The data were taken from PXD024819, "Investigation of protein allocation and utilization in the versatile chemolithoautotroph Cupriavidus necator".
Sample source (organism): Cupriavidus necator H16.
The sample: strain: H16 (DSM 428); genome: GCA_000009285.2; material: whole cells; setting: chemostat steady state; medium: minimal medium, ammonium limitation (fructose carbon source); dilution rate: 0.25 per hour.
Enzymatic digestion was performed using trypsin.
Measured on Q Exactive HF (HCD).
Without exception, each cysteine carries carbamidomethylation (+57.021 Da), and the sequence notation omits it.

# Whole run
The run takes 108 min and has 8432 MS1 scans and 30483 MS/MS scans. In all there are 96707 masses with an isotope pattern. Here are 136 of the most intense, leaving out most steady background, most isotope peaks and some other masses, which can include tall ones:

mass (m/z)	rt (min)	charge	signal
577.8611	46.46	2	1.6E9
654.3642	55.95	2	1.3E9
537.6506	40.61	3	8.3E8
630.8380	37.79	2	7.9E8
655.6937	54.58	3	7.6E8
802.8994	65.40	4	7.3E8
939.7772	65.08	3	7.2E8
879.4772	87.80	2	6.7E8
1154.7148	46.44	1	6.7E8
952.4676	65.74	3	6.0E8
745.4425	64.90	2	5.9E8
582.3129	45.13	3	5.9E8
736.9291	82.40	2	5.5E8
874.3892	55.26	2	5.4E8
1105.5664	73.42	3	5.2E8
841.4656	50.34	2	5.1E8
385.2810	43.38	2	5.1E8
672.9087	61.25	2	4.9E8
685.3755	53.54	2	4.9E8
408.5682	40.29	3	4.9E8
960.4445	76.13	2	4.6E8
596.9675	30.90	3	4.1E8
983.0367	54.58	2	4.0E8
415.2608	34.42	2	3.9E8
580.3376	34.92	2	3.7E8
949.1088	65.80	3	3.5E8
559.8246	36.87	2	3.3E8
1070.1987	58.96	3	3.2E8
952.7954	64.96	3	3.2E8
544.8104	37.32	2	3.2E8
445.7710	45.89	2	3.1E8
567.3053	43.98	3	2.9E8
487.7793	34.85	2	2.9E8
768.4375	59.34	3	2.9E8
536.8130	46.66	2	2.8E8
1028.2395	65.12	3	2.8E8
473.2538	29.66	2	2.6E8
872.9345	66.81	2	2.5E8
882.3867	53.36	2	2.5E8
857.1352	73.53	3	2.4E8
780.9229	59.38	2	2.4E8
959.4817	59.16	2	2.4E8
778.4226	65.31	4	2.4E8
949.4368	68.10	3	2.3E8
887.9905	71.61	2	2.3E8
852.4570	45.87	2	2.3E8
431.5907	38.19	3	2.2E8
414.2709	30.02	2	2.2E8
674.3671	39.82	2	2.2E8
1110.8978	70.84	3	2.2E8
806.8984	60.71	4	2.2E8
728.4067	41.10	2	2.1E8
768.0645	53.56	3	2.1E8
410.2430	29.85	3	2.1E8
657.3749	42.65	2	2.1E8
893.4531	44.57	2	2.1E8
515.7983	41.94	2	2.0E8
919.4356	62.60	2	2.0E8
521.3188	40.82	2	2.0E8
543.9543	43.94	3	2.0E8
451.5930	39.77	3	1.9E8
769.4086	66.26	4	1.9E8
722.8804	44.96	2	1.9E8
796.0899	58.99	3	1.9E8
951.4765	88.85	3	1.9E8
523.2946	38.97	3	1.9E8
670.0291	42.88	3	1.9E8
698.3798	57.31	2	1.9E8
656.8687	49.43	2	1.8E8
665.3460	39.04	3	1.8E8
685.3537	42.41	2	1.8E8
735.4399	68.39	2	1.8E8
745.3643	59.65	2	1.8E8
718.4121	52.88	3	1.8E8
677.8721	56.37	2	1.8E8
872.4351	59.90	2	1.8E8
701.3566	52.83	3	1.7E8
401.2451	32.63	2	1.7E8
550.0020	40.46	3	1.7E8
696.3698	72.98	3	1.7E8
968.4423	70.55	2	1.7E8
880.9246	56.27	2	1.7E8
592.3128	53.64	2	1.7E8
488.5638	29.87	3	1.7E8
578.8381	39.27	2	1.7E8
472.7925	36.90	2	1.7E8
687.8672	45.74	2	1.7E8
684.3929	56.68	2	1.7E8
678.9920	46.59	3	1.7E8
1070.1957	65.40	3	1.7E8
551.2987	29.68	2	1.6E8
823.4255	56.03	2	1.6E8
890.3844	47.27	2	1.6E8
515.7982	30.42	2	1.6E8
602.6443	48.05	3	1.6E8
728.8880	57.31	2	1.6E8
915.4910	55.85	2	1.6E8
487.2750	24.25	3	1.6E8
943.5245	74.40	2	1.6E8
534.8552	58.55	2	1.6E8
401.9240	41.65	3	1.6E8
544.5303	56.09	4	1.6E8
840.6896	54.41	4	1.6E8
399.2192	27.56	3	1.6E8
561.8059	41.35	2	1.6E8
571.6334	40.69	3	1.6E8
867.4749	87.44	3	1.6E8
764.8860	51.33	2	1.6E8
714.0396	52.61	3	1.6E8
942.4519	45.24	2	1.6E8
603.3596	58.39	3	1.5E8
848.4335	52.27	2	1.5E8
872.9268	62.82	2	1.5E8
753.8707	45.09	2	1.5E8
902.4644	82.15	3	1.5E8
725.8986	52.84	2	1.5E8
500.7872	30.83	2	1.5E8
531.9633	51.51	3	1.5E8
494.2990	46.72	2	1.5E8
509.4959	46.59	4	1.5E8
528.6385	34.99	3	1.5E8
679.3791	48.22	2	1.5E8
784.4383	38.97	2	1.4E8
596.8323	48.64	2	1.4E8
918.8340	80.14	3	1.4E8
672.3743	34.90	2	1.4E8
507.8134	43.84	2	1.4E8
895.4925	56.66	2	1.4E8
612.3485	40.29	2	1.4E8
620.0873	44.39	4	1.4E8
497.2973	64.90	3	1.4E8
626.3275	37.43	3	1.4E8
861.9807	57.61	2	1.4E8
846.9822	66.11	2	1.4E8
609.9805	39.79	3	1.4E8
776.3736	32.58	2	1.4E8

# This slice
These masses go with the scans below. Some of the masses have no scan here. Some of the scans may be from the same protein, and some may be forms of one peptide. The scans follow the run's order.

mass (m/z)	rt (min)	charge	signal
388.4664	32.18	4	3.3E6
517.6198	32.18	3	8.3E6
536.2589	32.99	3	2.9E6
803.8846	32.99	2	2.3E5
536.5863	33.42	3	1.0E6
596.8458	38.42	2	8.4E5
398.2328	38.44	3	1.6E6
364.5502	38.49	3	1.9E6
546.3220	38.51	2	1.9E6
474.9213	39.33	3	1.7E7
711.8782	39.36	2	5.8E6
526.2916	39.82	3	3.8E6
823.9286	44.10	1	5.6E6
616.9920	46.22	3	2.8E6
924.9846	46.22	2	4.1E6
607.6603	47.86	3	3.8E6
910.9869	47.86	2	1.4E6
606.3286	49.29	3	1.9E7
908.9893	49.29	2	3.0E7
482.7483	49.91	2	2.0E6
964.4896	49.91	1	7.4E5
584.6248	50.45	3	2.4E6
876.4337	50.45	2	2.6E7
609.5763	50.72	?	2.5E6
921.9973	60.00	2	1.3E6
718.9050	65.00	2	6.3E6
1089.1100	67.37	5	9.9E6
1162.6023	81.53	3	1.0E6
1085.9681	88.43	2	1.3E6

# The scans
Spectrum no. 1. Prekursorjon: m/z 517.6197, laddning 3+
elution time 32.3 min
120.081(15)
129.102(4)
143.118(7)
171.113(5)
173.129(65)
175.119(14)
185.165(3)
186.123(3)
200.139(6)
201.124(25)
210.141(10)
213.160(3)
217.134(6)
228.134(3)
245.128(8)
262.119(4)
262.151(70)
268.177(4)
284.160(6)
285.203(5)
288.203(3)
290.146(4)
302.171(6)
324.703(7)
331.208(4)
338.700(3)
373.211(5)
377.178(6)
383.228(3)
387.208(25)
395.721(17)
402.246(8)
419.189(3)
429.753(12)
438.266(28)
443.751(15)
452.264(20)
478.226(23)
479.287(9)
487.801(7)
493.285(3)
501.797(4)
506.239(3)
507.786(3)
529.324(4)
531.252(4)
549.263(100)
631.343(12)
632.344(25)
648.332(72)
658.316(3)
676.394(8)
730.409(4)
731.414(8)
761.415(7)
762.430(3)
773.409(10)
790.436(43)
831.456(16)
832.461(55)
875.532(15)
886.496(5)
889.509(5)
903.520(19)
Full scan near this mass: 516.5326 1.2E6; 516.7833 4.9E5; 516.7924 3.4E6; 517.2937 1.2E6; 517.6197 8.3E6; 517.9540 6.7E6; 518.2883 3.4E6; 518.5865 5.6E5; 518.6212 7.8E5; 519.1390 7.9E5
Peaks accounted for: 120.081: immonium F, 143.118: internal VA-CO, 171.113: internal VA, 175.119: y1, 185.165: internal IV-CO, 200.139: internal NI-CO, 213.160: internal IV, 228.134: internal NI, 245.128: y2-NH3, 262.119: internal FN, 262.151: y2, 268.177: b2-NH3, 285.203: b2, 338.700: b5(2+), 377.178: y3, 387.208: b6-NH3(2+), 395.721: b6(2+), 443.751: b7-NH3(2+), 452.264: b7(2+), 478.226: y4, 493.285: b8-NH3(2+), 501.797: b8(2+), 506.239: internal PFFN, 529.324: b4, 531.252: y5-H2O, 549.263: y5, 648.332: y6, 676.394: b5, 761.415: y7, 773.409: b6-NH3, 790.436: b6, 886.496: b7-NH3, 903.520: b7
Candidate: KRPFFNIVATDSR
Chance of being right: 0.99
Other contenders: none

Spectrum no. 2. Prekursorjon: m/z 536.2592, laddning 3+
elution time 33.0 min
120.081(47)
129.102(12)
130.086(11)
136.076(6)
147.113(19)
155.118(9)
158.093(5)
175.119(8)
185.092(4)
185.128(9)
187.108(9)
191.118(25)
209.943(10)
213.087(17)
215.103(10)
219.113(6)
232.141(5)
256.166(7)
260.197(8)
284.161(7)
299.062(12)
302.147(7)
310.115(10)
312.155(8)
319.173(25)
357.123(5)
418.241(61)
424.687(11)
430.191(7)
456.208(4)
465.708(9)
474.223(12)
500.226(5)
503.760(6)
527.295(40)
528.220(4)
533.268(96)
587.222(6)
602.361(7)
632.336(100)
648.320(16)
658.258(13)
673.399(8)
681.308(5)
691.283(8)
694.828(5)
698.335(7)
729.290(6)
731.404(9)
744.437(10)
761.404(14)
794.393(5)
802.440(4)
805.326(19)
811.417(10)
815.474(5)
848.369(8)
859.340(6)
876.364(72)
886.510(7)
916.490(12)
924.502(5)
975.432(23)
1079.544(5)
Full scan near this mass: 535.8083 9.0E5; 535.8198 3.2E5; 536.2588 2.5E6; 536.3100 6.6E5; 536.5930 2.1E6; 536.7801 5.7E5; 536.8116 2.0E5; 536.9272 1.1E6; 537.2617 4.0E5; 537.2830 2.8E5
Peaks accounted for: 120.081: immonium F, 136.076: immonium Y, 158.093: y1-NH3, 175.119: y1, 187.108: internal VS, 191.118: a2, 215.103: internal VD, 219.113: b2, 232.141: y2, 302.147: y3-NH3, 310.115: internal DGH, 319.173: y3, 418.241: y4, 500.226: a5, 528.220: b5, 533.268: y5, 632.336: y6, 691.283: b6, 694.828: y13(2+), 731.404: y7, 802.440: y8, 805.326: b7, 848.369: a8, 859.340: b8-NH3, 876.364: b8, 916.490: y9, 975.432: b9, 1079.544: y10
Candidate: AFDGHYNAVVDVSGR
Chance of being right: 0.99
Other contenders: none
Looks chimeric with: LAAAAAAIAATR, 2+, precursor 535.82. Ions: 185.128: b2, 256.166: b3, 602.361: y6, 673.399: y7, 744.437: y8, 815.474: y9, 886.510: y10

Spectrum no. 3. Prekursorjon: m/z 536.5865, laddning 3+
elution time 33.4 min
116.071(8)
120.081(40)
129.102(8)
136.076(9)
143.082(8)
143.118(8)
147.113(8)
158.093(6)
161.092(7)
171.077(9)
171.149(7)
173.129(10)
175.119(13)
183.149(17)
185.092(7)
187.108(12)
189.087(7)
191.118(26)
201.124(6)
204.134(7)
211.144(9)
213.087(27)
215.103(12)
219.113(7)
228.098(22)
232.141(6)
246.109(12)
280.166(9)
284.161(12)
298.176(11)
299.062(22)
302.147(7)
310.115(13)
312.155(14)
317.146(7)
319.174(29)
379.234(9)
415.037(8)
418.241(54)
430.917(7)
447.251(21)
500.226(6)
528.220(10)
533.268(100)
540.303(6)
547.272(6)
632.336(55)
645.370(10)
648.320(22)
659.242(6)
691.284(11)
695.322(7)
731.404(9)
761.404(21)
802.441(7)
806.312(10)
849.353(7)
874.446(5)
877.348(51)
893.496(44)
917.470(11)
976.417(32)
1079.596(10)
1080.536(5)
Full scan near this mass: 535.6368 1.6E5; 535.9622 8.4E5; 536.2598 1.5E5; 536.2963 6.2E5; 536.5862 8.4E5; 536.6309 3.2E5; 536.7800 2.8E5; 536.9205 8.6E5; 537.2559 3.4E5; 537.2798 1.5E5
Relative to scan 2, this peptide measures about 0.98 Da heavier. Recurring here: that scan's y1, y2, y3, y4, y5, y6, y7 and y8. Moved by the same mass: that scan's b7 to 806.312, b8 to 877.348, b9 to 976.417, y9 to 917.470, y10 to 1080.536.
Peaks accounted for: 120.081: immonium F, 136.076: immonium Y, 158.093: y1-NH3, 175.119: y1, 187.108: internal VS, 191.118: a2, 215.103: internal VD, 219.113: b2, 232.141: y2, 302.147: y3-NH3, 310.115: internal DGH, 319.174: y3, 418.241: y4, 500.226: a5, 528.220: b5, 533.268: y5, 632.336: y6, 691.284: b6, 695.322: y13(2+), 731.404: y7, 802.441: y8, 806.312: b7, 849.353: a8, 877.348: b8, 917.470: y9, 976.417: b9, 1080.536: y10
Candidate: AFDGHYN[Deamidated]AVVDVSGR
Chance of being right: 0.99
Other contenders: none

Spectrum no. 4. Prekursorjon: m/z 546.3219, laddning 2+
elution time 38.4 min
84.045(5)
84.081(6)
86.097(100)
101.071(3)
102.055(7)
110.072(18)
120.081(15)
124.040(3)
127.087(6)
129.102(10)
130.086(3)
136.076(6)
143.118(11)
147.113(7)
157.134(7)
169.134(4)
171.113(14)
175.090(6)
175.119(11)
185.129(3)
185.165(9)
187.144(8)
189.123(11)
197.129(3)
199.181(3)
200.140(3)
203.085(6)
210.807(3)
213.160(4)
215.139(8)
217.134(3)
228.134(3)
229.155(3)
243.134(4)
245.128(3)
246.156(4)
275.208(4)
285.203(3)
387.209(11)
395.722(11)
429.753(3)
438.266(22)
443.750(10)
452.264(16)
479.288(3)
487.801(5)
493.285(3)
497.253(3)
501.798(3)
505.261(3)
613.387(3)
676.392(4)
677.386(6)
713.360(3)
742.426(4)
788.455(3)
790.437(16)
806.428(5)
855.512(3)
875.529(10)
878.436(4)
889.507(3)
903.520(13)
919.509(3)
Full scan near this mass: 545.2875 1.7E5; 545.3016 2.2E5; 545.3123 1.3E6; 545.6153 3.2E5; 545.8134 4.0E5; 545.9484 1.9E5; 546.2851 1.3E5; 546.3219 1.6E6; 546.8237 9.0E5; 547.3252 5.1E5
Compared with scan 1, the neutral mass is about 459.21 Da lighter. Recurring here: that scan's b2, b5, b6, b6(2+), b7, b7(2+) and b8(2+). Shifted by that mass: scan 1's y6 to 189.123 (y2 here).
Peaks accounted for: 84.081: immonium K-NH3, 86.097: immonium L/I, 120.081: immonium F, 171.113: y2-H2O, 185.165: internal IV-CO, 189.123: y2, 200.140: internal NI-CO, 213.160: internal IV, 217.134: internal PF-CO, 228.134: internal NI, 245.128: internal PF, 285.203: b2, 387.209: b6-NH3(2+), 395.722: b6(2+), 443.750: b7-NH3(2+), 452.264: b7(2+), 493.285: b8-NH3(2+), 501.798: b8(2+), 676.392: b5, 790.437: b6, 875.529: a7, 903.520: b7
Candidate: KRPFFNIVA
Chance of being right: 0.95
Other contenders: none

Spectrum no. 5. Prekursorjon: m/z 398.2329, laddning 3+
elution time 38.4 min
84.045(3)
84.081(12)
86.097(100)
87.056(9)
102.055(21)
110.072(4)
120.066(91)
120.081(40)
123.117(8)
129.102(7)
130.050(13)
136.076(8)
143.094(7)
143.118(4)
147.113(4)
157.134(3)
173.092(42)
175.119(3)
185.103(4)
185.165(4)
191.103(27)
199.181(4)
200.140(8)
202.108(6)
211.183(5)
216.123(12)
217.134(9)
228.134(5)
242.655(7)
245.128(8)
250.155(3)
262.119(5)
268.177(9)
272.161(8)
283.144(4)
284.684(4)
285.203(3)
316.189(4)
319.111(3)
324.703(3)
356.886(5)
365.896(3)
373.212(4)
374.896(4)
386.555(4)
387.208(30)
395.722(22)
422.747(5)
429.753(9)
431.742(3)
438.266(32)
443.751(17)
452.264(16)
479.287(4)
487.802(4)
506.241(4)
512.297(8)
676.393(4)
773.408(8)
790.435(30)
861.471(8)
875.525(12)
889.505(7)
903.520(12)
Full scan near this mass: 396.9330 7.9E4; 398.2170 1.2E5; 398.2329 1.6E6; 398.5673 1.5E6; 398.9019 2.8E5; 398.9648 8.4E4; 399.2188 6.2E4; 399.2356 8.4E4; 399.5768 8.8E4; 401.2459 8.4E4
Compared with scan 4, this peptide measures about 101.05 Da heavier. Shared peaks include scan 4's b2, b5, b6, b6(2+), b7 and b7(2+).
Peaks accounted for: 84.081: immonium K-NH3, 86.097: immonium L/I, 87.056: immonium N, 102.055: y1-H2O, 120.066: y1, 120.081: immonium F, 173.092: y2-H2O, 191.103: y2, 200.140: internal NI-CO, 217.134: internal PF-CO, 228.134: internal NI, 245.128: internal PF, 262.119: internal FN, 268.177: b2-NH3, 272.161: y3-H2O, 285.203: b2, 387.208: b6-NH3(2+), 395.722: b6(2+), 443.751: b7-NH3(2+), 452.264: b7(2+), 506.241: internal PFFN, 512.297: b4-NH3, 676.393: b5, 773.408: b6-NH3, 790.435: b6, 875.525: a7, 903.520: b7
Candidate: KRPFFNIVAT
Chance of being right: 0.99
Other contenders: none

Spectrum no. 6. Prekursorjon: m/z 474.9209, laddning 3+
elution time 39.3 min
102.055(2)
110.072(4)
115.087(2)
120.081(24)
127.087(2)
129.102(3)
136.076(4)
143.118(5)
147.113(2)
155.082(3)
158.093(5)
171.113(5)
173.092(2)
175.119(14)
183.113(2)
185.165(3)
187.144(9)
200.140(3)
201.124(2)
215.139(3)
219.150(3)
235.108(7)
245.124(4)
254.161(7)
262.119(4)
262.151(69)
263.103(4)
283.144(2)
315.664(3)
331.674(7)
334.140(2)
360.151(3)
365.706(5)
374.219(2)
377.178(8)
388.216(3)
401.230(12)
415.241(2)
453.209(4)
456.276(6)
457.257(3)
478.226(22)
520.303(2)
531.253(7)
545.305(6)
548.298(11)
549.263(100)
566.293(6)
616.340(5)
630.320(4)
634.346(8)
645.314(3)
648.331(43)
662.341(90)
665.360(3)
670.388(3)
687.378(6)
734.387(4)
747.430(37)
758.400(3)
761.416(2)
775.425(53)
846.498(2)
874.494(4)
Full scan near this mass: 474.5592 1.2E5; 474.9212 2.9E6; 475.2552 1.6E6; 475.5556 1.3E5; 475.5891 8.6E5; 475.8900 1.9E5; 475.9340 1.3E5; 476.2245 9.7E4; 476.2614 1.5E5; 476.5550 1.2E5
Against scan 1, the neutral mass is about 128.10 Da lighter. Shared peaks include that scan's y1, y2, y3, y4, y5, y6 and y7. Moved by the same mass, divided by the ion's charge: that scan's b4 to 401.230 (b3 here), b5 to 548.298 (b4 here), b6 to 662.341 (b5 here), b6(2+) to 331.674 (b5(2+) here), b7 to 775.425 (b6 here).
Peaks accounted for: 120.081: immonium F, 143.118: internal VA-CO, 155.082: internal AT-H2O, 158.093: y1-NH3, 171.113: internal VA, 173.092: internal AT, 175.119: y1, 245.124: y2-NH3, 254.161: b2, 262.119: internal FN, 262.151: y2, 315.664: y6-H2O(2+), 331.674: b5(2+), 360.151: y3-NH3, 377.178: y3, 388.216: b6(2+), 401.230: b3, 478.226: y4, 520.303: a4, 531.253: y5-H2O, 548.298: b4, 549.263: y5, 630.320: y6-H2O, 634.346: a5, 645.314: b5-NH3, 648.331: y6, 662.341: b5, 747.430: a6, 758.400: b6-NH3, 761.416: y7, 775.425: b6, 846.498: a7, 874.494: b7
Candidate: RPFFNIVATDSR
Chance of being right: 0.99
Other contenders: none

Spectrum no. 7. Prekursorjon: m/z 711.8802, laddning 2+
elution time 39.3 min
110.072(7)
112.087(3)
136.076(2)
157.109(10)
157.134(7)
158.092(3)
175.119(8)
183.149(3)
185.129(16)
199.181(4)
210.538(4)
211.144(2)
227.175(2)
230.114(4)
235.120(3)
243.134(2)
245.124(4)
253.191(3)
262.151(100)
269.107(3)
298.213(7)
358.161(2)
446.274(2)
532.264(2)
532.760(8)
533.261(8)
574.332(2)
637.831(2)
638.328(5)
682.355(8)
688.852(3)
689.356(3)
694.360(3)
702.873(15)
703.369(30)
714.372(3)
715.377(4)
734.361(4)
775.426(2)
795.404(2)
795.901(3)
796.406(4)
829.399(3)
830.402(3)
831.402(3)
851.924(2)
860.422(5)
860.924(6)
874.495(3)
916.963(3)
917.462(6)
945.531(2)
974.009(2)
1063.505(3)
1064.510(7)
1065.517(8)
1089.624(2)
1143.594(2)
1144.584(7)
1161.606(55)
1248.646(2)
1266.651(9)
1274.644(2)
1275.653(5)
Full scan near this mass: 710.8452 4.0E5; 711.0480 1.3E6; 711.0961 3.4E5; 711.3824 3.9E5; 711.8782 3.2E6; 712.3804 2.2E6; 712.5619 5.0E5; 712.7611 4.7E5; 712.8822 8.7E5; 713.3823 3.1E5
Same neutral mass as scan 6, in a different charge state and at about the same time. Recurring here: scan 6's b6, b7, y1 and y2.
Peaks accounted for: 112.087: immonium R-NH3, 157.109: y1-H2O, 158.092: y1-NH3, 175.119: y1, 245.124: y2-NH3, 262.151: y2, 702.873: prec-H2O(2+), 703.369: prec-NH3(2+), 775.426: b6, 874.495: b7, 945.531: b8, 1143.594: b10-H2O, 1144.584: b10-NH3, 1161.606: b10, 1248.646: b11, 1266.651: y11
Candidate: RPFFNIVATDSR
Chance of being right: 0.99
Other contenders: none

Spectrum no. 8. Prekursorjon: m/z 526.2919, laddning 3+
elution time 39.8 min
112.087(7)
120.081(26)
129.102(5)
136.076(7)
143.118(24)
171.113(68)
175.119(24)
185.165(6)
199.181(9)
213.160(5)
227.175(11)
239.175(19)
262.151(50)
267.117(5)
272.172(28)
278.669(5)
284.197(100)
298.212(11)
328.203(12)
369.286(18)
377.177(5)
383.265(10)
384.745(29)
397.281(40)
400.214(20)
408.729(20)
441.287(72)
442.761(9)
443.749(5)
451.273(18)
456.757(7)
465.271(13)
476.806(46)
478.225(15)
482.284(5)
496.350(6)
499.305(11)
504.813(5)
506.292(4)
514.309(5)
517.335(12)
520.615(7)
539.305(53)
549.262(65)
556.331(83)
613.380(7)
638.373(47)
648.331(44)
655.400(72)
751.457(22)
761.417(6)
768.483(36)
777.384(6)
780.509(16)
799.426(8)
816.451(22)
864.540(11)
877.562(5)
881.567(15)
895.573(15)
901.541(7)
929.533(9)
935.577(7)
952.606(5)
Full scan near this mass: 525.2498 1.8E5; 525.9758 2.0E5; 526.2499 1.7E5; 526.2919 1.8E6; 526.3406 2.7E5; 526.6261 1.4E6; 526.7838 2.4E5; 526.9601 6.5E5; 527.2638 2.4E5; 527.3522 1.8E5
Peaks accounted for: no ion series assigned
Candidate: no reliable match

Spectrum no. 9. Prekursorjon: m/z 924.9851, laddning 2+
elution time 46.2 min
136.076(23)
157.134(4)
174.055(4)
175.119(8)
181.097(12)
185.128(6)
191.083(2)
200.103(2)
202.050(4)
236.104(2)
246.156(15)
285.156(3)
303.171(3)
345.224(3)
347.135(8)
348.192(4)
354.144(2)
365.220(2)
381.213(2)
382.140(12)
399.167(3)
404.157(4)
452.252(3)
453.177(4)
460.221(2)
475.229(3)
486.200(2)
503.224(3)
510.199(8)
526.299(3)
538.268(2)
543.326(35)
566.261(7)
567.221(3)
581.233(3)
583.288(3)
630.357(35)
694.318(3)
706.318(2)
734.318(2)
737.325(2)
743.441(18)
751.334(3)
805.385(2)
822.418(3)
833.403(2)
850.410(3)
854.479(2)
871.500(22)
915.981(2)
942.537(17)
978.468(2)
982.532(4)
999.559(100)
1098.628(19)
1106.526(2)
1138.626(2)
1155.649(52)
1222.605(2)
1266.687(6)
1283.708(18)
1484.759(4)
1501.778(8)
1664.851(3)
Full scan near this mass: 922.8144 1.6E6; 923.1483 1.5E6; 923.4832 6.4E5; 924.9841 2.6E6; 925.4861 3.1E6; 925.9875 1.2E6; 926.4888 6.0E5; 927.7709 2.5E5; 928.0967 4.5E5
Peaks accounted for: 136.076: immonium Y, 157.134: a2, 175.119: y1, 185.128: b2, 200.103: internal AQ, 246.156: y2, 285.156: internal QGV, 345.224: y3, 347.135: internal W[Dioxidation]Q, 348.192: b3, 354.144: internal YW[Dioxidation]-CO, 382.140: internal YW[Dioxidation], 404.157: internal W[Dioxidation]QG, 453.177: internal AYW[Dioxidation], 503.224: internal W[Dioxidation]QGV, 510.199: internal YW[Dioxidation]Q, 526.299: y5-NH3, 538.268: a4, 543.326: y5, 566.261: b4, 567.221: internal YW[Dioxidation]QG, 581.233: internal AYW[Dioxidation]Q, 630.357: y6, 694.318: b5, 734.318: b6-NH3, 743.441: y7, 751.334: b6, 822.418: a7, 850.410: b7, 854.479: y8-NH3, 871.500: y8, 915.981: prec-H2O(2+), 942.537: y9, 978.468: b9, 982.532: y10-NH3, 999.559: y10, 1098.628: y11, 1106.526: b10, 1138.626: y12-NH3, 1155.649: y12, 1266.687: y13-NH3, 1283.708: y13, 1484.759: y14-NH3, 1501.778: y14, 1664.851: y15
Candidate: LAYW[Dioxidation]QGVGAQLSPTVAR
Chance of being right: 0.90
Other contenders: none

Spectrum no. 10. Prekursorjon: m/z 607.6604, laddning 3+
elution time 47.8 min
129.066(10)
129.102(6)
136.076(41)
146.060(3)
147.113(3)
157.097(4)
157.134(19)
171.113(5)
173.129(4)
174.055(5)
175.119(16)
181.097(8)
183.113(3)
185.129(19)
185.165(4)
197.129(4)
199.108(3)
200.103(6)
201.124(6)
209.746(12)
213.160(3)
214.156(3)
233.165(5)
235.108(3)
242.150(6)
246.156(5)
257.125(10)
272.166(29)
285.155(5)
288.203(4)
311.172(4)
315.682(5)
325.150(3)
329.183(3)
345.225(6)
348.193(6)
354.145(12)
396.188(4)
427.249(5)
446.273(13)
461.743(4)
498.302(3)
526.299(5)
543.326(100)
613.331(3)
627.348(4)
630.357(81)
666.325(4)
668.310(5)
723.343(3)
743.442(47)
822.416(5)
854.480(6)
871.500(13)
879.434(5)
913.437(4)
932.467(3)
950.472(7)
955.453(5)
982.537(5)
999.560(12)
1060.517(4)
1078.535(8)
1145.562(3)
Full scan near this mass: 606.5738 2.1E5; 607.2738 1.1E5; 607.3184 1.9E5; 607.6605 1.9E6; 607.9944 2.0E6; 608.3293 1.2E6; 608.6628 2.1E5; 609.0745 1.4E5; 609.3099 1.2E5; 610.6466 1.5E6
Against scan 9, this peptide measures about 28.00 Da lighter. Shared peaks include scan 9's y1, y2, y3, y5, y6, y7, y8 and y10. Moved by the same mass: scan 9's b5 to 666.325, b6 to 723.343, b7 to 822.416, b9 to 950.472, b10 to 1078.535.
Peaks accounted for: 129.066: internal GA, 129.102: internal GV-CO, 136.076: immonium Y, 157.097: internal GV, 157.134: a2, 171.113: internal VA, 173.129: internal LS-CO, 175.119: y1, 181.097: internal PT-H2O, 183.113: internal LS-H2O, 185.129: b2, 199.108: internal PT, 200.103: internal AQ, 201.124: internal LS, 214.156: internal QL-CO, 235.108: internal AY, 242.150: internal QL, 246.156: y2, 257.125: internal GAQ, 272.166: y5(2+), 285.155: internal QGV, 311.172: internal QLS-H2O, 315.682: y6(2+), 329.183: internal QLS, 345.225: y3, 348.193: b3, 354.145: internal YW[Trp->Kynurenin], 427.249: y8-H2O(2+), 446.273: y4, 526.299: y5-NH3, 543.326: y5, 613.331: y6-NH3, 630.357: y6, 666.325: b5, 723.343: b6, 743.442: y7, 822.416: b7, 854.480: y8-NH3, 871.500: y8, 879.434: b8, 932.467: b9-H2O, 950.472: b9, 982.537: y10-NH3, 999.560: y10, 1060.517: b10-H2O, 1078.535: b10
Candidate: LAYW[Trp->Kynurenin]QGVGAQLSPTVAR
Chance of being right: 0.85
Other contenders: none

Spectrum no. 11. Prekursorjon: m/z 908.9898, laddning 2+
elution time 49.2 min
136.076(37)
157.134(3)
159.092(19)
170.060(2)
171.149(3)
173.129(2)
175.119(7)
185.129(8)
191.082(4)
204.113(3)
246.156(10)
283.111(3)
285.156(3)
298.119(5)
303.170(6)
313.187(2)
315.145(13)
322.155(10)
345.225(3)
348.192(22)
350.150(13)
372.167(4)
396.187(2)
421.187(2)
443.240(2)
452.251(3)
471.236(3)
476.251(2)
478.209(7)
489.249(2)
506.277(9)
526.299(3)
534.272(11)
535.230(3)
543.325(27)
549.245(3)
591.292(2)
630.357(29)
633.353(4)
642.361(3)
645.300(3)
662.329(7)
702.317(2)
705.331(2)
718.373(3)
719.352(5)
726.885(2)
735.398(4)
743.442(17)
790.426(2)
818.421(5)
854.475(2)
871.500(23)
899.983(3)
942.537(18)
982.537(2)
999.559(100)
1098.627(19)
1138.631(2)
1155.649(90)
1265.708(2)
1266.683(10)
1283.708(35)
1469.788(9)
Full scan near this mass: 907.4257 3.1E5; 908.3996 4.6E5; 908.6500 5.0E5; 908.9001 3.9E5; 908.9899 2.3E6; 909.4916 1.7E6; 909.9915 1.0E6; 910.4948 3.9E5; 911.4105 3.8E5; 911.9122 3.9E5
Relative to scan 10, the neutral mass is about 3.99 Da lighter. Shared peaks include scan 10's y1, y2, y3, y5, y6, y7, y8 and y10. Moved by the same mass: scan 10's b5 to 662.329, b6 to 719.352, b7 to 818.421.
Peaks accounted for: 136.076: immonium Y, 157.134: a2, 159.092: immonium W, 175.119: y1, 185.129: b2, 246.156: y2, 285.156: internal QGV, 313.187: internal AQL, 315.145: internal WQ, 322.155: internal YW-CO, 345.225: y3, 348.192: b3, 350.150: internal YW, 372.167: internal WQG, 421.187: internal AYW, 471.236: internal WQGV, 478.209: internal YWQ, 506.277: a4, 526.299: y5-NH3, 534.272: b4, 535.230: internal YWQG, 543.325: y5, 549.245: internal AYWQ, 630.357: y6, 633.353: y13-H2O(2+), 642.361: y13(2+), 645.300: b5-NH3, 662.329: b5, 719.352: b6, 726.885: y14-NH3(2+), 735.398: y14(2+), 743.442: y7, 790.426: a7, 818.421: b7, 854.475: y8-NH3, 871.500: y8, 899.983: prec-H2O(2+), 942.537: y9, 982.537: y10-NH3, 999.559: y10, 1098.627: y11, 1138.631: y12-NH3, 1155.649: y12, 1265.708: y13-H2O, 1266.683: y13-NH3, 1283.708: y13, 1469.788: y14
Candidate: LAYWQGVGAQLSPTVAR
Chance of being right: 0.99
Other contenders: none

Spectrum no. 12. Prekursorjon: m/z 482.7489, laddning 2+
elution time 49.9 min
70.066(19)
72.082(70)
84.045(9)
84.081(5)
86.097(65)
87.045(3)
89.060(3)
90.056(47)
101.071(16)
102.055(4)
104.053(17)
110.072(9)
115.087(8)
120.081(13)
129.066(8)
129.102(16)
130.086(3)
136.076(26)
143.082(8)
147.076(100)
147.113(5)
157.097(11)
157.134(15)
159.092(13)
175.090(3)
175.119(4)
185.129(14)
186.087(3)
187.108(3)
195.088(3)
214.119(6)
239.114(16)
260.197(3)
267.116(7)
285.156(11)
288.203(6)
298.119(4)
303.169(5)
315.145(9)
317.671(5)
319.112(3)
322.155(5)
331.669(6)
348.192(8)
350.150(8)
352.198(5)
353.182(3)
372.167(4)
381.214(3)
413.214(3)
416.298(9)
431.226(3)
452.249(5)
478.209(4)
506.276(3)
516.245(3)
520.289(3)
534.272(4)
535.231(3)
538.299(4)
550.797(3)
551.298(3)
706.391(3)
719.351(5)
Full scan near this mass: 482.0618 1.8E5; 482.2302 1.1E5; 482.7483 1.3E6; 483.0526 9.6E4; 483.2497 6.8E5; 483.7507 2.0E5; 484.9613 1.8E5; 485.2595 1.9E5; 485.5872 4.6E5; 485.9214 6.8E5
Relative to scan 11, the neutral mass is about 852.48 Da lighter. Recurring here: scan 11's b2, b3, b4 and b6. Moved by the same mass: scan 11's y9 to 90.056 (y1 here), y10 to 147.076 (y2 here), y12 to 303.169 (y4 here), y13 to 431.226 (y5 here).
Peaks accounted for: 72.082: immonium V, 84.045: immonium Q-NH3, 86.097: immonium L/I, 90.056: y1, 101.071: immonium Q, 129.066: y2-H2O, 129.102: internal GV-CO, 136.076: immonium Y, 147.076: y2, 157.097: internal GV, 157.134: a2, 159.092: immonium W, 185.129: b2, 186.087: internal QG, 214.119: internal GVG, 285.156: y4-H2O, 303.169: y4, 315.145: internal WQ, 322.155: internal YW-CO, 348.192: b3, 350.150: internal YW, 372.167: internal WQG, 431.226: y5, 478.209: internal YWQ, 506.276: a4, 534.272: b4, 535.231: internal YWQG, 719.351: b6
Candidate: LAYWQGVGA
Chance of being right: 0.99
Other contenders: none

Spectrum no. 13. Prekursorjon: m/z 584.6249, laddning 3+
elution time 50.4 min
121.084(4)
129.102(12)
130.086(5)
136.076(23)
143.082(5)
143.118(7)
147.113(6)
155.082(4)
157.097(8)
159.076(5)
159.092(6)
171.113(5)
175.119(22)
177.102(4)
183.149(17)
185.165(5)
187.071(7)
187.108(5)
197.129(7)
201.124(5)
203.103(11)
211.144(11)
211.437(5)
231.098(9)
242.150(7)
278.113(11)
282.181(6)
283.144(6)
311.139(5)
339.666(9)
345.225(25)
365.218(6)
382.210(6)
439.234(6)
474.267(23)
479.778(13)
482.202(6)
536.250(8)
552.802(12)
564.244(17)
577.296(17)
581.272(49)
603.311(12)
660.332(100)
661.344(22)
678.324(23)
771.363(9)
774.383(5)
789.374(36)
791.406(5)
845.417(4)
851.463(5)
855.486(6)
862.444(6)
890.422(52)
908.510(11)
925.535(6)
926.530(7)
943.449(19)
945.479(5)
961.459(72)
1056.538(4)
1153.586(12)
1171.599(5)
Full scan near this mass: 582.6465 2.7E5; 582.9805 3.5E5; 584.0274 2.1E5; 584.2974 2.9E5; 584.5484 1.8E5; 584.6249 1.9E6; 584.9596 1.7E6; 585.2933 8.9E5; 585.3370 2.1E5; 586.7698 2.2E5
Peaks accounted for: 129.102: a2, 136.076: immonium Y, 143.118: internal GL-CO, 157.097: b2, 159.076: internal EG-CO, 171.113: internal GL, 175.119: y1, 183.149: internal PL-CO, 187.071: internal EG, 203.103: internal TE-CO, 211.144: internal PL, 231.098: internal TE, 278.113: internal YN, 282.181: internal PLA, 283.144: internal FY-CO, 311.139: internal FY, 345.225: y3, 474.267: y4, 482.202: internal GFYN, 564.244: b5-NH3, 577.296: y11-H2O(2+), 581.272: b5, 603.311: y5, 660.332: y6, 678.324: b6, 771.363: y7-H2O, 774.383: b7-NH3, 789.374: y7, 791.406: b7, 845.417: b8-NH3, 862.444: b8, 890.422: y8, 943.449: y9-H2O, 945.479: b9-H2O, 961.459: y9, 1056.538: y10-H2O, 1153.586: y11-H2O, 1171.599: y11
Candidate: VGFYNPLATEGEEGLR
Chance of being right: 0.99
Other contenders: none

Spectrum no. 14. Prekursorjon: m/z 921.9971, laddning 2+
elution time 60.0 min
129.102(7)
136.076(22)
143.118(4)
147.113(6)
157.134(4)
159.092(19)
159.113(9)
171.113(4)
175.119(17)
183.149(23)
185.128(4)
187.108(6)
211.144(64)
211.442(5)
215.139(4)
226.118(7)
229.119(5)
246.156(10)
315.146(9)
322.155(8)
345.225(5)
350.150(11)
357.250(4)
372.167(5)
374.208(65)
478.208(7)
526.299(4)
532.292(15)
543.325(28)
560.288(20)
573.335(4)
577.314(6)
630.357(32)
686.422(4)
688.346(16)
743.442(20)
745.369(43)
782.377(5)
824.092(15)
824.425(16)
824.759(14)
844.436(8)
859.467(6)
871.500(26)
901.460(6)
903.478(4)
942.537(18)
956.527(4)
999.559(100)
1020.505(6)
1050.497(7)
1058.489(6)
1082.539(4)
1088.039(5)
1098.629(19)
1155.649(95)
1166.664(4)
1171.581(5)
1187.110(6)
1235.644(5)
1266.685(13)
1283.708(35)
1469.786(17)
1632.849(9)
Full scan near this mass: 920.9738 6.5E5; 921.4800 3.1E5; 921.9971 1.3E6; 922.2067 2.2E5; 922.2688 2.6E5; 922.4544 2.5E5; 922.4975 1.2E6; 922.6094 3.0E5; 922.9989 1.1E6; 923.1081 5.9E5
Compared with scan 11, the neutral mass is about 26.01 Da heavier. The peaks in common include that scan's y7, y8, y9, y10, y11, y12, y13 and y14. Moved by the same mass: scan 11's b2 to 211.144, b3 to 374.208, b4 to 560.288, b5 to 688.346, b6 to 745.369.
Peaks accounted for: 136.076: immonium Y, 143.118: internal VA-CO, 159.092: immonium W, 171.113: internal VA, 175.119: y1, 183.149: a2, 211.144: b2, 246.156: y2, 315.146: internal WQ, 322.155: internal YW-CO, 345.225: y3, 350.150: internal YW, 372.167: internal WQG, 374.208: b3, 478.208: internal YWQ, 526.299: y5-NH3, 532.292: a4, 543.325: y5, 560.288: b4, 630.357: y6, 688.346: b5, 743.442: y7, 745.369: b6, 844.436: b7, 871.500: y8, 901.460: b8, 942.537: y9, 999.559: y10, 1082.539: b10-H2O, 1098.629: y11, 1155.649: y12, 1266.685: y13-NH3, 1283.708: y13, 1469.786: y14, 1632.849: y15
Candidate: [Delta:H(2)C(2)]-LAYWQGVGAQLSPTVAR
Chance of being right: 0.90
Other contenders: none

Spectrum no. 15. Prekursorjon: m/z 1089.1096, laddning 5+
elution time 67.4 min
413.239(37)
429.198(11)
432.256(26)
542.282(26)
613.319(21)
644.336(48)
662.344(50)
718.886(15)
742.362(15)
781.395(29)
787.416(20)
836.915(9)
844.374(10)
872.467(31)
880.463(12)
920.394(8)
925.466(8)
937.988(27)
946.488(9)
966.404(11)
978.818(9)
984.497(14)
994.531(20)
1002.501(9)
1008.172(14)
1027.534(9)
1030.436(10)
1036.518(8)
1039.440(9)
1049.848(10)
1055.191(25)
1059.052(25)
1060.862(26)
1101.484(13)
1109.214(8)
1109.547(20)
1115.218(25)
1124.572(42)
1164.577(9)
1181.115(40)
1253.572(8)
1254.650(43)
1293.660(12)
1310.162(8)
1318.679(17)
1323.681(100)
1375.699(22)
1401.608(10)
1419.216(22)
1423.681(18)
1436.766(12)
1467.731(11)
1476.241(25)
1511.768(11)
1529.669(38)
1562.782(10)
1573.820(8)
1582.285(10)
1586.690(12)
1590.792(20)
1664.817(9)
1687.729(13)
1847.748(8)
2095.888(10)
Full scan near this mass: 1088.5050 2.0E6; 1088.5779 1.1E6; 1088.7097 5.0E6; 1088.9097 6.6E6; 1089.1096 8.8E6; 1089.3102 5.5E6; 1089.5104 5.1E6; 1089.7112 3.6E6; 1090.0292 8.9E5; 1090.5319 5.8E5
Peaks accounted for: no ion series assigned
Candidate: unidentified

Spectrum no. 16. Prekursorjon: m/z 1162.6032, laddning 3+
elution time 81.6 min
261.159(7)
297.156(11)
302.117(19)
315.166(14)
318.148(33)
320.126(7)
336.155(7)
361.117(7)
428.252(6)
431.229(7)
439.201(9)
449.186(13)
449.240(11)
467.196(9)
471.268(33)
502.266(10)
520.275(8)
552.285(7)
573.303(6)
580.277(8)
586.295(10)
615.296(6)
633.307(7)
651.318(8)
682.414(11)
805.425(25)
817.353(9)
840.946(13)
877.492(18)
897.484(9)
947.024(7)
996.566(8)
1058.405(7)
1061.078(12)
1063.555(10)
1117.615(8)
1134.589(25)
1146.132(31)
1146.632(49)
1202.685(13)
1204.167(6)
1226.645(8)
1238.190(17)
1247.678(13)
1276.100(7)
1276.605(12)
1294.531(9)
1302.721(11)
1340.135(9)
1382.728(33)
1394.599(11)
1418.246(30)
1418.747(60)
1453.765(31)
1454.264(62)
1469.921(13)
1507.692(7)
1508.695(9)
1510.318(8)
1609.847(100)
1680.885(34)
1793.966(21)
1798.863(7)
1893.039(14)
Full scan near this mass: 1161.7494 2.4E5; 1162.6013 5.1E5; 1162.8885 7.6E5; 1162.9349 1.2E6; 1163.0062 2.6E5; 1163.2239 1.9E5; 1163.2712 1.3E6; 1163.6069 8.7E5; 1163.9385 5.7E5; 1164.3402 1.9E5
Peaks accounted for: 261.159: internal FL, 297.156: internal APQ, 302.117: b3-H2O, 318.148: internal STF-H2O, 320.126: b3, 336.155: internal STF, 361.117: internal ACE, 439.201: a4, 449.186: b4-H2O, 449.240: internal STFL, 467.196: b4, 552.285: a5, 580.277: b5, 633.307: b6-H2O, 651.318: b6, 805.425: y15(2+), 840.946: y16(2+), 877.492: y8, 897.484: y17(2+), 947.024: y18(2+), 996.566: y19(2+), 1061.078: y20(2+), 1063.555: y10, 1117.615: y21(2+), 1134.589: y11, 1146.132: y22(2+), 1146.632: y22(2+) isotope, 1202.685: y23(2+), 1238.190: y24(2+), 1247.678: y12, 1302.721: y25(2+), 1382.728: y26(2+), 1418.246: y27(2+), 1418.747: y27(2+) isotope, 1453.765: y28(2+), 1454.264: y28(2+) isotope, 1510.318: y29(2+), 1609.847: y15, 1680.885: y16, 1793.966: y17, 1893.039: y18
Candidate: MSTFLAACEALGLEVVLAPQHLAADVNAFIASR
Chance of being right: 0.99
Other contenders: none

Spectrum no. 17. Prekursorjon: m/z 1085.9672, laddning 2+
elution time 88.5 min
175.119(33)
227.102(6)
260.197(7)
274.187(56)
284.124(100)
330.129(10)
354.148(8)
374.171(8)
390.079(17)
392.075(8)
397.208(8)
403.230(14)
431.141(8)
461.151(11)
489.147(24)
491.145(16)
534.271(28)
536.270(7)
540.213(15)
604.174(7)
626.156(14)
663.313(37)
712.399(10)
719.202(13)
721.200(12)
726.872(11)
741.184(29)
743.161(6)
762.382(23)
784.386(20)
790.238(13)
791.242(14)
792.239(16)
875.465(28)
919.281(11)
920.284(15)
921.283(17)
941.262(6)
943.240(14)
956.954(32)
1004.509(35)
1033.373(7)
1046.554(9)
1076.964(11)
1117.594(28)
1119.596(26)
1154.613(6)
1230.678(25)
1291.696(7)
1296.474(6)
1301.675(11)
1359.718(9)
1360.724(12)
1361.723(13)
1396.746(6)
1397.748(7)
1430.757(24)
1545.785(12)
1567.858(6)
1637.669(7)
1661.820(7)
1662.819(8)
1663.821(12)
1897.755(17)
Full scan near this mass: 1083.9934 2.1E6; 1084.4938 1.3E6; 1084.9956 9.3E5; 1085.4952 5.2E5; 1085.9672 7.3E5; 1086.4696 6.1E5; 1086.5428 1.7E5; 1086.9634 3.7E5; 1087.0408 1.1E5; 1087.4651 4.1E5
Peaks accounted for: no ion series assigned
Candidate: unknown

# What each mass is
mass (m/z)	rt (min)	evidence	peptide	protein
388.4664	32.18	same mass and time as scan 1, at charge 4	KRPFFNIVATDSR	rpsP
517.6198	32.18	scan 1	KRPFFNIVATDSR	rpsP
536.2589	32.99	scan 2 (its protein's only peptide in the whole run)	AFDGHYNAVVDVSGR	PHG350 (rests on one peptide)
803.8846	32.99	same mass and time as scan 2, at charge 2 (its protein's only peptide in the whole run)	AFDGHYNAVVDVSGR	PHG350 (rests on one peptide)
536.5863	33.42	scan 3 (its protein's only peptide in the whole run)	AFDGHYN[Deamidated]AVVDVSGR	PHG350 (rests on one peptide)
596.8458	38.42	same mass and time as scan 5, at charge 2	KRPFFNIVAT	rpsP
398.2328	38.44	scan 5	KRPFFNIVAT	rpsP
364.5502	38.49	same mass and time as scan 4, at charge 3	KRPFFNIVA	rpsP
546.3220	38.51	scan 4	KRPFFNIVA	rpsP
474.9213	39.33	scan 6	RPFFNIVATDSR	rpsP
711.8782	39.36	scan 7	RPFFNIVATDSR	rpsP
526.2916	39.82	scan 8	unknown	-
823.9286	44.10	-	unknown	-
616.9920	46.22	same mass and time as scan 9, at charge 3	LAYW[Dioxidation]QGVGAQLSPTVAR	rpsP
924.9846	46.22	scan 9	LAYW[Dioxidation]QGVGAQLSPTVAR	rpsP
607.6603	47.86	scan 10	LAYW[Trp->Kynurenin]QGVGAQLSPTVAR	rpsP
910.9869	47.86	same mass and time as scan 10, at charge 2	LAYW[Trp->Kynurenin]QGVGAQLSPTVAR	rpsP
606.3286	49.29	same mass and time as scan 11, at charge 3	LAYWQGVGAQLSPTVAR	rpsP
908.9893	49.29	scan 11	LAYWQGVGAQLSPTVAR	rpsP
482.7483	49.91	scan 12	LAYWQGVGA	rpsP
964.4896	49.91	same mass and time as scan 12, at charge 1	LAYWQGVGA	rpsP
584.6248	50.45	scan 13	VGFYNPLATEGEEGLR	rpsP
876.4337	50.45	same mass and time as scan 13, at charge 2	VGFYNPLATEGEEGLR	rpsP
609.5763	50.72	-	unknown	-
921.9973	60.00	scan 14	[Delta:H(2)C(2)]-LAYWQGVGAQLSPTVAR	rpsP
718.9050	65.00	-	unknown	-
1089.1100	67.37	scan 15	unknown	-
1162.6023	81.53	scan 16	MSTFLAACEALGLEVVLAPQHLAADVNAFIASR	Helix-turn-helix XRE-family like protein (Q0K0L7)
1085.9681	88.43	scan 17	unknown	-

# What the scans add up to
- Scans 1, 4, 5, 6, 7, 9, 10, 11, 12, 13 and 14: 7 peptides of Small ribosomal subunit protein bS16 (rpsP, Q0KD81). These scans cover residues 13-25, 36-51 and 57-73 of its 84 residues.